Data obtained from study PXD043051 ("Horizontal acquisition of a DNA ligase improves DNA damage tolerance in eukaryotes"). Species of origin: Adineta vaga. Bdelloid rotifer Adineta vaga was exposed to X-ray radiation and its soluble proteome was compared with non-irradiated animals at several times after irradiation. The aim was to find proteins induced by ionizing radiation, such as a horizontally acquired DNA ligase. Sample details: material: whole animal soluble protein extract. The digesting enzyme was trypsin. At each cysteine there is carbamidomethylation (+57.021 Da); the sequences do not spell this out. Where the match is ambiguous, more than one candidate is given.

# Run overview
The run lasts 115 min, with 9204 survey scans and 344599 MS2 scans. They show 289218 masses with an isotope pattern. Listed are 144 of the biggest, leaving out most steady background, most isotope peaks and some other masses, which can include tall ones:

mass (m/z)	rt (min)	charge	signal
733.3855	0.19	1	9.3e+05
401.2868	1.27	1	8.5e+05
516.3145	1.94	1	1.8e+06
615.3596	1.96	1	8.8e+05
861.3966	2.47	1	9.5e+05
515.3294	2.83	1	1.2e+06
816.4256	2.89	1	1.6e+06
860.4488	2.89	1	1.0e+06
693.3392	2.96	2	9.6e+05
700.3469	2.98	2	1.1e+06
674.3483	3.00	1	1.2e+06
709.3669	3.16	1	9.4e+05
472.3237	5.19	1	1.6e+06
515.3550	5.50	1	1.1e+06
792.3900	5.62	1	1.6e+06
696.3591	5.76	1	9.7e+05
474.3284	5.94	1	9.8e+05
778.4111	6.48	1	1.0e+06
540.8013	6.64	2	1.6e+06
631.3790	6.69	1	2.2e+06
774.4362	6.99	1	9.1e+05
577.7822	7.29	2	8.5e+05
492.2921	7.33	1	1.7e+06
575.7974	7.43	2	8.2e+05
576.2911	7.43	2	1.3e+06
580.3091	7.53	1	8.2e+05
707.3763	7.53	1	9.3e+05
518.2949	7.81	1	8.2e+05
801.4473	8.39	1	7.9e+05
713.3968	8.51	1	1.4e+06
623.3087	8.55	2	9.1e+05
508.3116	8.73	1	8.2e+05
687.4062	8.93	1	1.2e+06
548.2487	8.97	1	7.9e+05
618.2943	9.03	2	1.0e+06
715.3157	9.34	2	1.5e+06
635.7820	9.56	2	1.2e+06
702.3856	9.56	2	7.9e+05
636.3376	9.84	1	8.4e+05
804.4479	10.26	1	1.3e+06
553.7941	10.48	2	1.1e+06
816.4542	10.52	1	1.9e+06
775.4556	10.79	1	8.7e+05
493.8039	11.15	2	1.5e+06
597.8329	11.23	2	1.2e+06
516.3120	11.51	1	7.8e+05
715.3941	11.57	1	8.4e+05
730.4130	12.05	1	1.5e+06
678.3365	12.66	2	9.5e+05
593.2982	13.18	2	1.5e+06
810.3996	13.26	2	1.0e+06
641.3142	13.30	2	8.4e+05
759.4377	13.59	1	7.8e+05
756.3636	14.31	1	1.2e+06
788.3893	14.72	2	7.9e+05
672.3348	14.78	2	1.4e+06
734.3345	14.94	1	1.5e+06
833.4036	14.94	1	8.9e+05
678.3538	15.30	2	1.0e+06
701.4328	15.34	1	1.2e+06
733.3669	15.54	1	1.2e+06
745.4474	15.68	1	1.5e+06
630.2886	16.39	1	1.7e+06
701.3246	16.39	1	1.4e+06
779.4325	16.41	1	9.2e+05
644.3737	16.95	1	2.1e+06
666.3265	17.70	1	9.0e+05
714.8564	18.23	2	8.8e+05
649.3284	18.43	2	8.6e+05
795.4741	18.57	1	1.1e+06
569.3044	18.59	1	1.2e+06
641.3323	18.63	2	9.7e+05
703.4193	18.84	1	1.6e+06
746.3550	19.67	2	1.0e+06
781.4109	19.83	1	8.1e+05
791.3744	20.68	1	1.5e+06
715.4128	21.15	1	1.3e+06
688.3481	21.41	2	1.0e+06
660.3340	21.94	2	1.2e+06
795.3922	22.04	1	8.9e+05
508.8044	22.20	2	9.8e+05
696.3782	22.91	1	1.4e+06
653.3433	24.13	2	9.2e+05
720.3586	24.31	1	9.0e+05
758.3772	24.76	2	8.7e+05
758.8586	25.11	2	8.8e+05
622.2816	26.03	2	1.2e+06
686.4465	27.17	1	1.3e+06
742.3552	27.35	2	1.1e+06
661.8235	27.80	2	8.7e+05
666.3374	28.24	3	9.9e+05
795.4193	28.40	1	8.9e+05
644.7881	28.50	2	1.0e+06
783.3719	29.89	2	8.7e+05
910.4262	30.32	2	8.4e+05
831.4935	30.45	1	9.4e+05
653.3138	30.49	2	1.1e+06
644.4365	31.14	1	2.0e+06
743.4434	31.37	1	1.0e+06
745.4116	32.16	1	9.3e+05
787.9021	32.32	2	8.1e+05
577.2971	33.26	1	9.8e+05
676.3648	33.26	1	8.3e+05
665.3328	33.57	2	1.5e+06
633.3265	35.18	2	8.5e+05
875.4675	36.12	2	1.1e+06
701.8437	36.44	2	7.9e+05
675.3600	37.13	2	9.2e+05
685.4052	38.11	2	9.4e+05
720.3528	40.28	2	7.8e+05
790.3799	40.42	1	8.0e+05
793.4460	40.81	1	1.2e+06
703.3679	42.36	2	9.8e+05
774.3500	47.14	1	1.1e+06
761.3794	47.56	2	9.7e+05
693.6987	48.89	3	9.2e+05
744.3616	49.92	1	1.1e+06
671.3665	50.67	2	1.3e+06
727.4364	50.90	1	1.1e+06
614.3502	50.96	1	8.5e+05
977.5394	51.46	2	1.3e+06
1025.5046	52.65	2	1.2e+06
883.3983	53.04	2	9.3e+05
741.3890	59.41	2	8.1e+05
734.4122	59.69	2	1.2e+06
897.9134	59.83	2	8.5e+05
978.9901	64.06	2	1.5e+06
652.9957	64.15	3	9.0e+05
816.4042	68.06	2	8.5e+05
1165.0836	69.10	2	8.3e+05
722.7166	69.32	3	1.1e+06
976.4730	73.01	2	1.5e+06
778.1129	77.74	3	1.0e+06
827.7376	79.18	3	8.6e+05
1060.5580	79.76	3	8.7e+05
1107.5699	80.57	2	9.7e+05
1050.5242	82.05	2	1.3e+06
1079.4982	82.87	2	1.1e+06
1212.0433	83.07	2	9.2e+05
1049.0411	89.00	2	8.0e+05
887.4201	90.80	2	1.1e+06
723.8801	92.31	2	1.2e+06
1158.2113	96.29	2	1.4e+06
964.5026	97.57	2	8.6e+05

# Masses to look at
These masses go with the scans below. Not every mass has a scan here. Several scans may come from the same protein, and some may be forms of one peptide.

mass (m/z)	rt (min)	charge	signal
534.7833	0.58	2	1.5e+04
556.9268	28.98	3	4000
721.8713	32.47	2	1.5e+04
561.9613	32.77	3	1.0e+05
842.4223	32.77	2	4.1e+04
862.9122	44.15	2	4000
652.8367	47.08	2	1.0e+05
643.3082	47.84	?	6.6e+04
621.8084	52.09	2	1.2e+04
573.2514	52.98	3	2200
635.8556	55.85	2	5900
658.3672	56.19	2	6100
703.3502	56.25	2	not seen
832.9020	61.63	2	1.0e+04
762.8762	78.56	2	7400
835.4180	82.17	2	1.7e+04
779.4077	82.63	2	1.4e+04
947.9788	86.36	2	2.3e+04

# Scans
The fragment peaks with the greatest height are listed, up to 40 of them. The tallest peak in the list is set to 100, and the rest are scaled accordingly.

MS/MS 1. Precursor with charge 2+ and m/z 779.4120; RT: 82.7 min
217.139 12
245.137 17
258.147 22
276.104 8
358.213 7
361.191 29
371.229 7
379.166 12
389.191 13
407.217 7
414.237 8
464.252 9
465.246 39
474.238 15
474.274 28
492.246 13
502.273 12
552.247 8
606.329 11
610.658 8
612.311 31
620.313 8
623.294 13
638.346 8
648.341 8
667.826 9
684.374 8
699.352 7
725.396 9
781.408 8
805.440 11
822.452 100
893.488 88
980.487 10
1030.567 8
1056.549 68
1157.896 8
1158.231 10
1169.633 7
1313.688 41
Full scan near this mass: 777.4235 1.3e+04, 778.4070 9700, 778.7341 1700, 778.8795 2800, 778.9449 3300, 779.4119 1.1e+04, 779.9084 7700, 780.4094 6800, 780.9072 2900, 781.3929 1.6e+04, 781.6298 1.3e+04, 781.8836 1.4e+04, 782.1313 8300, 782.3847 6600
Likeliest peptide: LMSGLYAPLFFGNK
Certainty: very strong, 99%
Protein: AAA+ ATPase domain-containing protein (OKA104_LOCUS19284, A0A819CMK9, Adineta steineri)
Fragment matches: 217.139 -> a2; 258.147 -> internal SGL; 358.213 -> internal PLF; 465.246 -> y4; 474.274 -> a5; 502.273 -> b5; 612.311 -> y5; 648.341 -> y12-18(2+); 725.396 -> y6; 822.452 -> y7; 893.488 -> y8; 1056.549 -> y9; 1169.633 -> y10; 1313.688 -> y12

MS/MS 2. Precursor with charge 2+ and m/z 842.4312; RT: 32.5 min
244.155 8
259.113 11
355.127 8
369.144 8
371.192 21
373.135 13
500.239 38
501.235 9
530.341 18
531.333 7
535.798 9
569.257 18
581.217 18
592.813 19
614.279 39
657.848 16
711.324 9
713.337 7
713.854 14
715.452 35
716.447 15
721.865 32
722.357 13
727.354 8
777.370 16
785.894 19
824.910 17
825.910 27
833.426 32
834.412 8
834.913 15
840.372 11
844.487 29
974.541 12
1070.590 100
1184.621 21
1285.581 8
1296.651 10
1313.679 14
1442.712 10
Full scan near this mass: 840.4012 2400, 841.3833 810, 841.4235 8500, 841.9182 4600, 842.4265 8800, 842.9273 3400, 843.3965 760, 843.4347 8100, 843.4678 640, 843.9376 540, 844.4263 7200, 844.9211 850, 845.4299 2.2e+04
Likeliest peptide: LQEENPEEGKELLR
Certainty: very strong, 99%
Protein: Ribosomal RNA-processing protein 14/surfeit locus protein 6 C-terminal domain-containing protein (EDS130_LOCUS6413, A0A815P8R7, Adineta ricciae)
Fragment matches: 355.127 -> internal EEN-18; 371.192 -> b3; 373.135 -> internal EEN; 500.239 -> b4; 535.798 -> y9(2+); 569.257 -> b10-17(2+); 592.813 -> y10(2+); 614.279 -> b5; 711.324 -> b6; 713.337 -> y12-17(2+); 715.452 -> y6; 721.865 -> y12(2+); 777.370 -> y13-17(2+); 785.894 -> y13(2+); 833.426 -> parent-18(2+); 840.372 -> b7; 844.487 -> y7; 1070.590 -> y9; 1184.621 -> y10; 1296.651 -> y11-17; 1313.679 -> y11; 1442.712 -> y12

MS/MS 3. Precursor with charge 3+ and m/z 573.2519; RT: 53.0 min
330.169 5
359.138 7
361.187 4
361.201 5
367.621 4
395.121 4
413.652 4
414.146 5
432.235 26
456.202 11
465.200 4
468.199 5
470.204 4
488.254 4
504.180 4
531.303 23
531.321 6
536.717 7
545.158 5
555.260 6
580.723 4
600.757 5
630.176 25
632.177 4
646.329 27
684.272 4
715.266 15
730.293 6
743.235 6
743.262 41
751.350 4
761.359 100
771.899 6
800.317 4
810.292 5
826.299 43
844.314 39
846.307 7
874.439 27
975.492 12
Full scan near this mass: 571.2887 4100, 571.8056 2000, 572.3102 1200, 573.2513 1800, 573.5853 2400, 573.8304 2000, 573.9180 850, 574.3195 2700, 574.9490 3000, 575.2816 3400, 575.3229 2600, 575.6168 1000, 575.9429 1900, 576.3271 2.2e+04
Likeliest peptide: CDHCGITIDDVAWR
Certainty: very strong, 99%
Protein: PNPLA domain-containing protein (EDS130_LOCUS38577, A0A815NF89, Adineta ricciae)
Fragment matches: 330.169 -> internal TID; 361.201 -> y2; 413.652 -> b7-18(2+); 432.235 -> y3; 488.254 -> y8(2+); 531.303 -> y4; 536.717 -> b9(2+); 630.176 -> b5; 646.329 -> y5; 715.266 -> a6; 743.262 -> b6; 761.359 -> y6; 826.299 -> b7-18; 844.314 -> b7; 874.439 -> y7; 975.492 -> y8

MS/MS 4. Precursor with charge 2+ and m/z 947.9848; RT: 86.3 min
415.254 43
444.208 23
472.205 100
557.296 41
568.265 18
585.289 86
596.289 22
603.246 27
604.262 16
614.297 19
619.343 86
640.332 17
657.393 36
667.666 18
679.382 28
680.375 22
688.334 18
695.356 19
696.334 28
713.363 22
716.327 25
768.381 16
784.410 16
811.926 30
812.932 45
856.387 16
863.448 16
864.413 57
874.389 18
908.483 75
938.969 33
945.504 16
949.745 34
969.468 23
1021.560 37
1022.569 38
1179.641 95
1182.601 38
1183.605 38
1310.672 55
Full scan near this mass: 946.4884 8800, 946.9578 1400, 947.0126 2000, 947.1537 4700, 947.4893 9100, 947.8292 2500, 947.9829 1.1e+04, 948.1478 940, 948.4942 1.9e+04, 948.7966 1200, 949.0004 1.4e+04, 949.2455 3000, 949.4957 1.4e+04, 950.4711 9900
Likeliest peptide: LDDQIMGTITQYDILR
Certainty: strong, 85%
Not ruled out: another sequence or form (very weak, 15%)
Protein: 5'-nucleotidase (EDS130_LOCUS39608, A0A815PQF0, Adineta ricciae)
Fragment matches: 444.208 -> a4; 472.205 -> b4; 557.296 -> a5; 568.265 -> b5-17; 585.289 -> b5; 679.382 -> y5; 688.334 -> a6; 716.327 -> b6; 856.387 -> b8-18; 874.389 -> b8; 908.483 -> y7; 938.969 -> parent-18(2+); 969.468 -> b9-18; 1021.560 -> y8; 1022.569 -> y8 M+1; 1179.641 -> y10; 1310.672 -> y11

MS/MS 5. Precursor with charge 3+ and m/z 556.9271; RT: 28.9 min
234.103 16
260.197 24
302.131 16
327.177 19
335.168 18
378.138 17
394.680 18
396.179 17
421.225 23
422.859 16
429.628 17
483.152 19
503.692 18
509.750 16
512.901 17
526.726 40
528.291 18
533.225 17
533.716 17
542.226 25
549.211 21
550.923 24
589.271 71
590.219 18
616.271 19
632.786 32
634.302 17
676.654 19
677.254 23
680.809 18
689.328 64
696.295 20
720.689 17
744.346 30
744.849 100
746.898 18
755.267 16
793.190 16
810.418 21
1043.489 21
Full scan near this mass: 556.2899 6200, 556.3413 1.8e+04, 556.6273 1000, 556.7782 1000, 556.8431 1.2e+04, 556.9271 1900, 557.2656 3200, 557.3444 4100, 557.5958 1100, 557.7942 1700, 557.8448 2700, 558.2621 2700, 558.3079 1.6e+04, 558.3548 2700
Likeliest peptide: YQLSHDDSYHYLK
Certainty: very strong, 99%
Protein: Uncharacterized protein (EDS130_LOCUS13525, A0A814EYC4, Adineta ricciae)
Fragment matches: 260.197 -> y2; 550.923 -> parent-18(3+); 589.271 -> y9(2+); 632.786 -> y10(2+); 680.809 -> y11-17(2+); 689.328 -> y11(2+); 696.295 -> b11-18(2+); 744.849 -> y12-17(2+); 810.418 -> y6

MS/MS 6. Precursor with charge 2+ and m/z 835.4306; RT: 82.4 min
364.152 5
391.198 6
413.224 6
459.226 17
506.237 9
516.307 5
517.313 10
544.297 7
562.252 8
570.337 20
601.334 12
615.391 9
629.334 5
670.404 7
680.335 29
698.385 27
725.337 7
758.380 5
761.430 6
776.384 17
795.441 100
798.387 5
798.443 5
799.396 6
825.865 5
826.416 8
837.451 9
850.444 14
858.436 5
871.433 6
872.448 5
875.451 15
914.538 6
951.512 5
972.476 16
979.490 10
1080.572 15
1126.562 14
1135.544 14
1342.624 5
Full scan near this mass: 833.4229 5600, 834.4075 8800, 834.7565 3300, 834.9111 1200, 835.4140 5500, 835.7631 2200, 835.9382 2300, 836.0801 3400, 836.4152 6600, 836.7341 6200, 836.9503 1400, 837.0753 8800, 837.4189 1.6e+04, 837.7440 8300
Likeliest peptide: LTLSEFEGIAAFSER
Certainty: strong, 90%
Protein: Uncharacterized protein (EDS130_LOCUS16576, A0A814J788, Adineta ricciae)
Fragment matches: 364.152 -> internal SEF; 391.198 -> y3; 516.307 -> a5; 544.297 -> b5; 680.335 -> y6; 776.384 -> y7-17; 826.416 -> parent-18(2+); 850.444 -> y8; 979.490 -> y9; 1126.562 -> y10; 1342.624 -> y12

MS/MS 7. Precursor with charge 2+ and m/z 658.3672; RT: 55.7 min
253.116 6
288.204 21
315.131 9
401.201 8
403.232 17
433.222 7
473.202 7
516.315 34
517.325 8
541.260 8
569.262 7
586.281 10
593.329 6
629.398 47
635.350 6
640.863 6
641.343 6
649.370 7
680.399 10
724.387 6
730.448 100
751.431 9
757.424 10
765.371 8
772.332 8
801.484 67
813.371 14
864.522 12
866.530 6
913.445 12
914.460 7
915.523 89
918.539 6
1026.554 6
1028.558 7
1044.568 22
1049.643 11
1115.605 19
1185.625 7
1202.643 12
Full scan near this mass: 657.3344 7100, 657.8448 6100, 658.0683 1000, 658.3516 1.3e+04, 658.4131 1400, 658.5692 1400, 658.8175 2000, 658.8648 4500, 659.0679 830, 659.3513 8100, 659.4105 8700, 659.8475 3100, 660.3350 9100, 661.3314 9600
Likeliest peptide: LSAENATLLDIR
Certainty: very strong, 99%
Protein: PNPLA domain-containing protein (EDS130_LOCUS38577, A0A815NF89, Adineta ricciae)
Fragment matches: 288.204 -> y2; 315.131 -> internal AEN; 401.201 -> b4; 403.232 -> y3; 516.315 -> y4; 569.262 -> b6-17; 586.281 -> b6; 629.398 -> y5; 730.448 -> y6; 801.484 -> y7; 915.523 -> y8; 1026.554 -> y9-18; 1044.568 -> y9; 1115.605 -> y10; 1185.625 -> y11-17; 1202.643 -> y11

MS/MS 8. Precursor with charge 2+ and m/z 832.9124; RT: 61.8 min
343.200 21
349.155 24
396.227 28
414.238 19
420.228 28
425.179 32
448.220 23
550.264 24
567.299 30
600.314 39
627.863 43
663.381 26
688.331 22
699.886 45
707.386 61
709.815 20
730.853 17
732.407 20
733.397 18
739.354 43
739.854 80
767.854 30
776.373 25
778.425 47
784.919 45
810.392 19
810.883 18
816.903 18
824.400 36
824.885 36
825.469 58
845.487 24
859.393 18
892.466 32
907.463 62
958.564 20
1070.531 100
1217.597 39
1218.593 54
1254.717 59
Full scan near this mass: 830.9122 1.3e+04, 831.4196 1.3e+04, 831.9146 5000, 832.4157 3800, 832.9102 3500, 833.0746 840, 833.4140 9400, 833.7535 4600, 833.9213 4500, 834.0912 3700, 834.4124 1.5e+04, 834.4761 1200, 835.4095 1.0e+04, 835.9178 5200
Likeliest peptide: VANYFYEAGLQAYR
Certainty: strong, 90%
Protein: 5'-nucleotidase (EDS130_LOCUS39608, A0A815PQF0, Adineta ricciae)
Fragment matches: 420.228 -> a4; 448.220 -> b4; 707.386 -> y6; 778.425 -> y7; 824.400 -> parent-17(2+); 907.463 -> y8; 1070.531 -> y9; 1217.597 -> y10; 1218.593 -> y10 M+1

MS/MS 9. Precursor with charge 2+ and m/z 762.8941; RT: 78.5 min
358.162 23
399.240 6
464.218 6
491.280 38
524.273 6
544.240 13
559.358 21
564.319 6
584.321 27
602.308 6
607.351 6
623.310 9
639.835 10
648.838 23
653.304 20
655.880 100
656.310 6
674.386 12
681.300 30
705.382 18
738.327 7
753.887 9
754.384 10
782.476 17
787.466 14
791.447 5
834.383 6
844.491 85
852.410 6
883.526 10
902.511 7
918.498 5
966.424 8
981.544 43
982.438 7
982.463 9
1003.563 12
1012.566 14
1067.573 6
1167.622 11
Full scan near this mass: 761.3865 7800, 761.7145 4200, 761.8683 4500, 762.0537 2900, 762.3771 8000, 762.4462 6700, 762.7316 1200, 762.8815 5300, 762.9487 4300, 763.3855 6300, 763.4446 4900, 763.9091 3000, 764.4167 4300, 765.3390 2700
Likeliest peptide: DIEWHGLDSLLAR
Certainty: very strong, 99%
Protein: PNPLA domain-containing protein (EDS130_LOCUS38577, A0A815NF89, Adineta ricciae)
Fragment matches: 358.162 -> b3; 491.280 -> y9(2+); 544.240 -> b4; 559.358 -> y5; 584.321 -> y10(2+); 639.835 -> y11-18(2+); 648.838 -> y11(2+); 653.304 -> a5; 674.386 -> y6; 681.300 -> b5; 705.382 -> y12(2+); 738.327 -> b6; 753.887 -> parent-18(2+); 754.384 -> parent-17(2+); 787.466 -> y7; 844.491 -> y8; 966.424 -> b8; 981.544 -> y9; 1167.622 -> y10
Likely co-fragmented peptide: LVWIETPTNPLLK/2 at m/z 762.45, with 399.240 -> b3; 782.476 -> y7; 883.526 -> y8; 1012.566 -> y9

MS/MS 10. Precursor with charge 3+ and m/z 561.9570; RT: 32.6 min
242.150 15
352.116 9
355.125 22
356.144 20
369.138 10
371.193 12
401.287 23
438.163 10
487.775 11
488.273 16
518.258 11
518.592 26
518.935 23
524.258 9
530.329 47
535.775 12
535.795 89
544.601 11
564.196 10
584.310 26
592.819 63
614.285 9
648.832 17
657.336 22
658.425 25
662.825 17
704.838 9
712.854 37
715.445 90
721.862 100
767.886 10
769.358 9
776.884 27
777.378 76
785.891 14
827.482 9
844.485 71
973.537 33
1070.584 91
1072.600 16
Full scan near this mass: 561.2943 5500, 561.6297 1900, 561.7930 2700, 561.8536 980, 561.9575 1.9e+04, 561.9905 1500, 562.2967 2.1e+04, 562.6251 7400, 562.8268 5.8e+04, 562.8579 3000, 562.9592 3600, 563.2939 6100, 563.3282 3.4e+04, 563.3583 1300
Same neutral mass as scan 2, in a different charge state and at about the same time. The peaks in common include that scan's b5, y6, y7, y9, y9(2+), y10(2+), y12(2+) and y13(2+).
Likeliest peptide: LQEENPEEGKELLR
Certainty: very strong, 99%
Protein: Ribosomal RNA-processing protein 14/surfeit locus protein 6 C-terminal domain-containing protein (EDS130_LOCUS6413, A0A815P8R7, Adineta ricciae)
Fragment matches: 242.150 -> b2; 356.144 -> internal PEE; 371.193 -> b3; 401.287 -> y3; 524.258 -> y13(3+); 530.329 -> y4; 535.795 -> y9(2+); 584.310 -> y10-17(2+); 592.819 -> y10(2+); 614.285 -> b5; 648.832 -> y11-17(2+); 657.336 -> y11(2+); 658.425 -> y5; 712.854 -> y12-18(2+); 715.445 -> y6; 721.862 -> y12(2+); 776.884 -> y13-18(2+); 777.378 -> y13-17(2+); 785.891 -> y13(2+); 844.485 -> y7; 973.537 -> y8; 1070.584 -> y9

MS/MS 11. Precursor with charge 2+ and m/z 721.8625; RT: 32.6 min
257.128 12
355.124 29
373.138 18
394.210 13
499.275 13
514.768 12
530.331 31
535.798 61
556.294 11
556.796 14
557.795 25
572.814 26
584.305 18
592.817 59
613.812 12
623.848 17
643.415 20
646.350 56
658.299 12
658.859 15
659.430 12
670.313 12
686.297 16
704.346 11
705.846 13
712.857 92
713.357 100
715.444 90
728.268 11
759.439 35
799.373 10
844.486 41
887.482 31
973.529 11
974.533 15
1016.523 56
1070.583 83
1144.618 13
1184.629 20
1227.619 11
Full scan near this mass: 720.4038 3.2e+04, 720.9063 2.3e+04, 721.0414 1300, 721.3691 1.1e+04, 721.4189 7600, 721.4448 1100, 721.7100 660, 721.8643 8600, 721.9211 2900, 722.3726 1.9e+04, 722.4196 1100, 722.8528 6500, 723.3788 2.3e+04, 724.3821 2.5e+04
Compared with scan 2, this peptide measures about 241.14 Da lighter. Shared peaks include that scan's y6, y7, y9, y9(2+), y10 and y10(2+). Moved by the same mass: scan 2's b5 to 373.138 (b3 here).
Likeliest peptide: EENPEEGKELLR
Certainty: very strong, 99%
Protein: Ribosomal RNA-processing protein 14/surfeit locus protein 6 C-terminal domain-containing protein (EDS130_LOCUS6413, A0A815P8R7, Adineta ricciae)
Fragment matches: 355.124 -> b3-18; 373.138 -> b3; 530.331 -> y4; 535.798 -> y9(2+); 584.305 -> y10-17(2+); 592.817 -> y10(2+); 712.857 -> parent-18(2+); 713.357 -> parent-17(2+); 715.444 -> y6; 728.268 -> b6; 844.486 -> y7; 973.529 -> y8; 1070.583 -> y9; 1184.629 -> y10

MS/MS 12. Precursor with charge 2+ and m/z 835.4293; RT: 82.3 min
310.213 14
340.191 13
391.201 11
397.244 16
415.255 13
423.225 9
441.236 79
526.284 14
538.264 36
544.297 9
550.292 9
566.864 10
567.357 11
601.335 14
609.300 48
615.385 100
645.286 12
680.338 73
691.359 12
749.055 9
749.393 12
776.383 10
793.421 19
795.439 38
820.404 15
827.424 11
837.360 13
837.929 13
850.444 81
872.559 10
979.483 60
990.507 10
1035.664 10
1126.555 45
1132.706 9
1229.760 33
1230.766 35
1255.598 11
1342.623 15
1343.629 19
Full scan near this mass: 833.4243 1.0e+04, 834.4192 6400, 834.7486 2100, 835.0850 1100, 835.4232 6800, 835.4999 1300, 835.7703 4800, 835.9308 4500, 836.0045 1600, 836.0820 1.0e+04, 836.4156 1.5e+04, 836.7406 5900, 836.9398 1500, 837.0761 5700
Same precursor as scan 6 and at about the same time. Shared peaks include scan 6's b5, y6, y8, y9, y10 and y12.
Likeliest peptide: LTLSEFEGIAAFSER
Certainty: very strong, 99%
Protein: Uncharacterized protein (EDS130_LOCUS16576, A0A814J788, Adineta ricciae)
Fragment matches: 310.213 -> b3-18; 397.244 -> b4-18; 415.255 -> b4; 526.284 -> b5-18; 538.264 -> y4; 544.297 -> b5; 609.300 -> y5; 680.338 -> y6; 691.359 -> b6; 776.383 -> y7-17; 793.421 -> y7; 820.404 -> b7; 850.444 -> y8; 979.483 -> y9; 990.507 -> b9; 1126.555 -> y10; 1255.598 -> y11; 1342.623 -> y12; 1343.629 -> y12 M+1

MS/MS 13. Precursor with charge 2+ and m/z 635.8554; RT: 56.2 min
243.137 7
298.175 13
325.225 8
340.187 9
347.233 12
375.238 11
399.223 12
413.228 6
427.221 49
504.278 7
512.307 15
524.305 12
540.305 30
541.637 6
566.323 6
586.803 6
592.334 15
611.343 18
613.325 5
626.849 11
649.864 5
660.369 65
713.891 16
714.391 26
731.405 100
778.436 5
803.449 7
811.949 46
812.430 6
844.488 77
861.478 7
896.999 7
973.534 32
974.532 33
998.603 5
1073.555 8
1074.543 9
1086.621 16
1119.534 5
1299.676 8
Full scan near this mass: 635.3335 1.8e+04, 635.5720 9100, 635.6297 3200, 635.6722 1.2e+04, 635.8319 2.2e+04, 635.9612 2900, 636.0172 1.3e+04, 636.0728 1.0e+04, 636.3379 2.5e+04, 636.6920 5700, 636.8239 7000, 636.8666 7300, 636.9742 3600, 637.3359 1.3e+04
Likeliest peptide: SPLEIAGVQ(+0.98)SIR
Certainty: very strong, 99%
Protein: Ribosomal RNA-processing protein 14/surfeit locus protein 6 C-terminal domain-containing protein (EDS130_LOCUS6413, A0A815P8R7, Adineta ricciae)
Fragment matches: 243.137 -> internal LE; 298.175 -> b3; 340.187 -> internal PLE; 375.238 -> y3; 399.223 -> a4; 427.221 -> b4; 504.278 -> y4; 512.307 -> a5; 524.305 -> internal PLEIA; 540.305 -> b5; 592.334 -> y11(2+); 611.343 -> b6; 626.849 -> parent-18(2+); 660.369 -> y6; 714.391 -> y7-17; 731.405 -> y7; 844.488 -> y8; 973.534 -> y9; 974.532 -> y9 M+1; 1086.621 -> y10

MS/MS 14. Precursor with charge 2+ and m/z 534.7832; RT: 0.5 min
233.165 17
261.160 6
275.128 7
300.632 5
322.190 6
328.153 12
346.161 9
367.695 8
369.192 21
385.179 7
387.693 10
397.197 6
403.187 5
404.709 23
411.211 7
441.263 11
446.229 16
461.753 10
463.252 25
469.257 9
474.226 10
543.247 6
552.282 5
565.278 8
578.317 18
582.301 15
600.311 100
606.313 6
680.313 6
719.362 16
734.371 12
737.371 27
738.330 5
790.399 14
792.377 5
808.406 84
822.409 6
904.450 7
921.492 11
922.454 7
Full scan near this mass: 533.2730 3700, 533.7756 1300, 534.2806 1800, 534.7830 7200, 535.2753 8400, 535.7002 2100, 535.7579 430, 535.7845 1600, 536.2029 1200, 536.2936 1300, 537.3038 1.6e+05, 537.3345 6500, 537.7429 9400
Likeliest peptide: FLAHHQSTK
Certainty: very strong, 99%
Protein: Ribosomal RNA-processing protein 14/surfeit locus protein 6 C-terminal domain-containing protein (EDS130_LOCUS6413, A0A815P8R7, Adineta ricciae)
Fragment matches: 233.165 -> a2; 261.160 -> b2; 275.128 -> internal HH; 322.190 -> internal LAH; 346.161 -> internal AHH; 367.695 -> b6(2+); 369.192 -> y6(2+); 403.187 -> internal HHQ; 404.709 -> y7(2+); 411.211 -> b7(2+); 441.263 -> a4; 446.229 -> y4-17; 463.252 -> y4; 469.257 -> b4; 578.317 -> a5; 582.301 -> y5-18; 600.311 -> y5; 606.313 -> b5; 719.362 -> y6-18; 734.371 -> b6; 737.371 -> y6; 790.399 -> y7-18; 808.406 -> y7; 904.450 -> b8-18; 921.492 -> y8; 922.454 -> b8

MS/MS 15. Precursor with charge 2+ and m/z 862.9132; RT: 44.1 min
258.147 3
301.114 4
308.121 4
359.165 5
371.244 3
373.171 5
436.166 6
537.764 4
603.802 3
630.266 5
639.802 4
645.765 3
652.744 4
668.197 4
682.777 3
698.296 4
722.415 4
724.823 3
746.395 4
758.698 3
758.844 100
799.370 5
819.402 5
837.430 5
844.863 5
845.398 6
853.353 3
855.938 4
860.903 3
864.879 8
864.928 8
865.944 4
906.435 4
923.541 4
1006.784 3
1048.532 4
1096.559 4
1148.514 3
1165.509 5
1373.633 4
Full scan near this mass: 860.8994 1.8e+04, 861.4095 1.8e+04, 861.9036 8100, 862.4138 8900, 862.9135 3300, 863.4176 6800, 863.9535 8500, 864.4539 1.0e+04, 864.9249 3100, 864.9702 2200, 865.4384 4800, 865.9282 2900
Likeliest peptide: unassigned

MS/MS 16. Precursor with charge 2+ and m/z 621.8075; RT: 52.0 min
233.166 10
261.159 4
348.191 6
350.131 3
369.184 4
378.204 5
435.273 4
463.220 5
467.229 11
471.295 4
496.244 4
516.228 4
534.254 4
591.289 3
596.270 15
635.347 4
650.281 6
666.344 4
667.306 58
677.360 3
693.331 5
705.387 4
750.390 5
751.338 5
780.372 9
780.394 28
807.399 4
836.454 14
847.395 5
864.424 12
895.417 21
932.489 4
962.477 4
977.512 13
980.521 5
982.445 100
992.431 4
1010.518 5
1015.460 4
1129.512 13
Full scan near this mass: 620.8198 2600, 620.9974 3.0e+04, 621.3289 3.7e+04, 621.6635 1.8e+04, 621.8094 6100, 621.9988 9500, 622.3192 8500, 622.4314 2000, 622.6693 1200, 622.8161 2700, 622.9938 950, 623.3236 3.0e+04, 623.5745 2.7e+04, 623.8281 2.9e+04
Likeliest peptide: LFSDIAEYER
Certainty: very strong, 99%
Protein: Protein UXT (EDS130_LOCUS7155, A0A813W3N5, Adineta ricciae)
Fragment matches: 233.166 -> a2; 261.159 -> b2; 348.191 -> b3; 463.220 -> b4; 467.229 -> y3; 596.270 -> y4; 650.281 -> y5-17; 667.306 -> y5; 780.394 -> y6; 895.417 -> y7; 982.445 -> y8; 1129.512 -> y9

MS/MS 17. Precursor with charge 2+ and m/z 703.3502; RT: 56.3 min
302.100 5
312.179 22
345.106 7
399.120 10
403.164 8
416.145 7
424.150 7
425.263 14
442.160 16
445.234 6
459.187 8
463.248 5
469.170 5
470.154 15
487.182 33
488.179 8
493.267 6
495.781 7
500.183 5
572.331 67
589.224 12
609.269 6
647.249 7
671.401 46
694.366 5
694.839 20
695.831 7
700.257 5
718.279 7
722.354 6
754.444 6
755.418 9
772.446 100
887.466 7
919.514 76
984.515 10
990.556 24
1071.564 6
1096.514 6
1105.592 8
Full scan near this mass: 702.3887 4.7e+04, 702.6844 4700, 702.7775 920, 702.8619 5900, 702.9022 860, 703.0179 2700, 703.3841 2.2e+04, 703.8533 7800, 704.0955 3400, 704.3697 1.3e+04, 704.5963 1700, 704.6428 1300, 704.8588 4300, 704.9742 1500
Likeliest peptide: ADDNAFTVFIHR
Certainty: very strong, 99%
Protein: 5'-nucleotidase (EDS130_LOCUS39608, A0A815PQF0, Adineta ricciae)
Fragment matches: 302.100 -> b3; 312.179 -> y2; 345.106 -> internal DDN; 399.120 -> b4-17; 416.145 -> b4; 425.263 -> y3; 459.187 -> a5; 469.170 -> b5-18; 470.154 -> b5-17; 487.182 -> b5; 495.781 -> y8(2+); 572.331 -> y4; 671.401 -> y5; 694.839 -> parent-17(2+); 718.279 -> b7-17; 754.444 -> y6-18; 755.418 -> y6-17; 772.446 -> y6; 919.514 -> y7; 990.556 -> y8

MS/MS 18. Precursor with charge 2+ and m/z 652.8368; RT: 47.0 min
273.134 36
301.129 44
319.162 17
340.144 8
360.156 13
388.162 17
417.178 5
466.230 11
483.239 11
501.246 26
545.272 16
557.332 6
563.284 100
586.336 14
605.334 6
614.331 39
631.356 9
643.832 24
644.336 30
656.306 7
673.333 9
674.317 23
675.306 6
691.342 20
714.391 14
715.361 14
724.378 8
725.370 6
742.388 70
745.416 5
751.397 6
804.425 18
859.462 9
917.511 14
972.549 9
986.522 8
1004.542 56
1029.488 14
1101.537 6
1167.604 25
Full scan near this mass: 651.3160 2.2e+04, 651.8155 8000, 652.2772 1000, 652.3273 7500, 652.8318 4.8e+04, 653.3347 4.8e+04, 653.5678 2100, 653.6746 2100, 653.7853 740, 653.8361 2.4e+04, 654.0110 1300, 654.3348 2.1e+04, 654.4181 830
Likeliest peptide: HYSLIQPFDGK
Certainty: very strong, 99%
Protein: nitric oxide dioxygenase (EDS130_LOCUS21584, A0A814RA14, Adineta ricciae)
Fragment matches: 273.134 -> a2; 301.129 -> b2; 319.162 -> y3; 360.156 -> internal PFD; 388.162 -> b3; 417.178 -> internal PFDG; 466.230 -> y4; 483.239 -> b4-18; 501.246 -> b4; 545.272 -> y5-18; 563.284 -> y5; 586.336 -> a5; 614.331 -> b5; 643.832 -> parent-18(2+); 644.336 -> parent-18(2+) M+1; 673.333 -> y6-18; 674.317 -> y6-17; 691.342 -> y6; 714.391 -> a6; 724.378 -> b6-18; 742.388 -> b6; 804.425 -> y7; 917.511 -> y8; 1004.542 -> y9; 1101.537 -> b9; 1167.604 -> y10

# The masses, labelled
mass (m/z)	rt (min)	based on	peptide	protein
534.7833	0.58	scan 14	FLAHHQSTK	Ribosomal RNA-processing protein 14/surfeit locus protein 6 C-terminal domain-containing protein (A0A815P8R7)
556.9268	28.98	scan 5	YQLSHDDSYHYLK	Uncharacterized protein (A0A814EYC4)
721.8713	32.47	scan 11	EENPEEGKELLR	Ribosomal RNA-processing protein 14/surfeit locus protein 6 C-terminal domain-containing protein (A0A815P8R7)
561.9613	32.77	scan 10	LQEENPEEGKELLR	Ribosomal RNA-processing protein 14/surfeit locus protein 6 C-terminal domain-containing protein (A0A815P8R7)
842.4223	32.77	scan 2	LQEENPEEGKELLR	Ribosomal RNA-processing protein 14/surfeit locus protein 6 C-terminal domain-containing protein (A0A815P8R7)
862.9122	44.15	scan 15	no label	-
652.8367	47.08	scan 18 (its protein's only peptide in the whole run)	HYSLIQPFDGK	nitric oxide dioxygenase (A0A814RA14) (rests on one peptide)
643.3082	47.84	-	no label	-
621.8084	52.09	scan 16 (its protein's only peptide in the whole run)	LFSDIAEYER	Protein UXT (A0A813W3N5) (rests on one peptide)
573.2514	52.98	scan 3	CDHCGITIDDVAWR	PNPLA domain-containing protein (A0A815NF89)
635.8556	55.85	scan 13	SPLEIAGVQ(+0.98)SIR	Ribosomal RNA-processing protein 14/surfeit locus protein 6 C-terminal domain-containing protein (A0A815P8R7)
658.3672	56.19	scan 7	LSAENATLLDIR	PNPLA domain-containing protein (A0A815NF89)
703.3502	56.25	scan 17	ADDNAFTVFIHR	5'-nucleotidase (A0A815PQF0)
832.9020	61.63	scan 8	VANYFYEAGLQAYR	5'-nucleotidase (A0A815PQF0)
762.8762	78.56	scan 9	DIEWHGLDSLLAR	PNPLA domain-containing protein (A0A815NF89)
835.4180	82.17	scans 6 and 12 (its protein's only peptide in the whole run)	LTLSEFEGIAAFSER	Uncharacterized protein (A0A814J788) (rests on one peptide)
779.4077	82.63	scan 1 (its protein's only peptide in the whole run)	LMSGLYAPLFFGNK	AAA+ ATPase domain-containing protein (A0A819CMK9) (rests on one peptide)
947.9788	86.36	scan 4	LDDQIMGTITQYDILR	5'-nucleotidase (A0A815PQF0)

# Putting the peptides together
- Scans 2, 10, 11, 13 and 14: 4 peptides of Ribosomal RNA-processing protein 14/surfeit locus protein 6 C-terminal domain-containing protein (EDS130_LOCUS6413, A0A815P8R7, Adineta ricciae). These scans cover residues 75-86, 94-102 and 242-255 of its 341 residues.
- Scans 3, 7 and 9: 3 peptides of PNPLA domain-containing protein (EDS130_LOCUS38577, A0A815NF89, Adineta ricciae). These scans cover residues 18-31, 138-150 and 308-319 of its 576 residues.
- Scans 4, 8 and 17: 3 peptides of 5'-nucleotidase (EDS130_LOCUS39608, A0A815PQF0, Adineta ricciae). These scans cover residues 319-330, 362-375 and 434-449 of its 561 residues.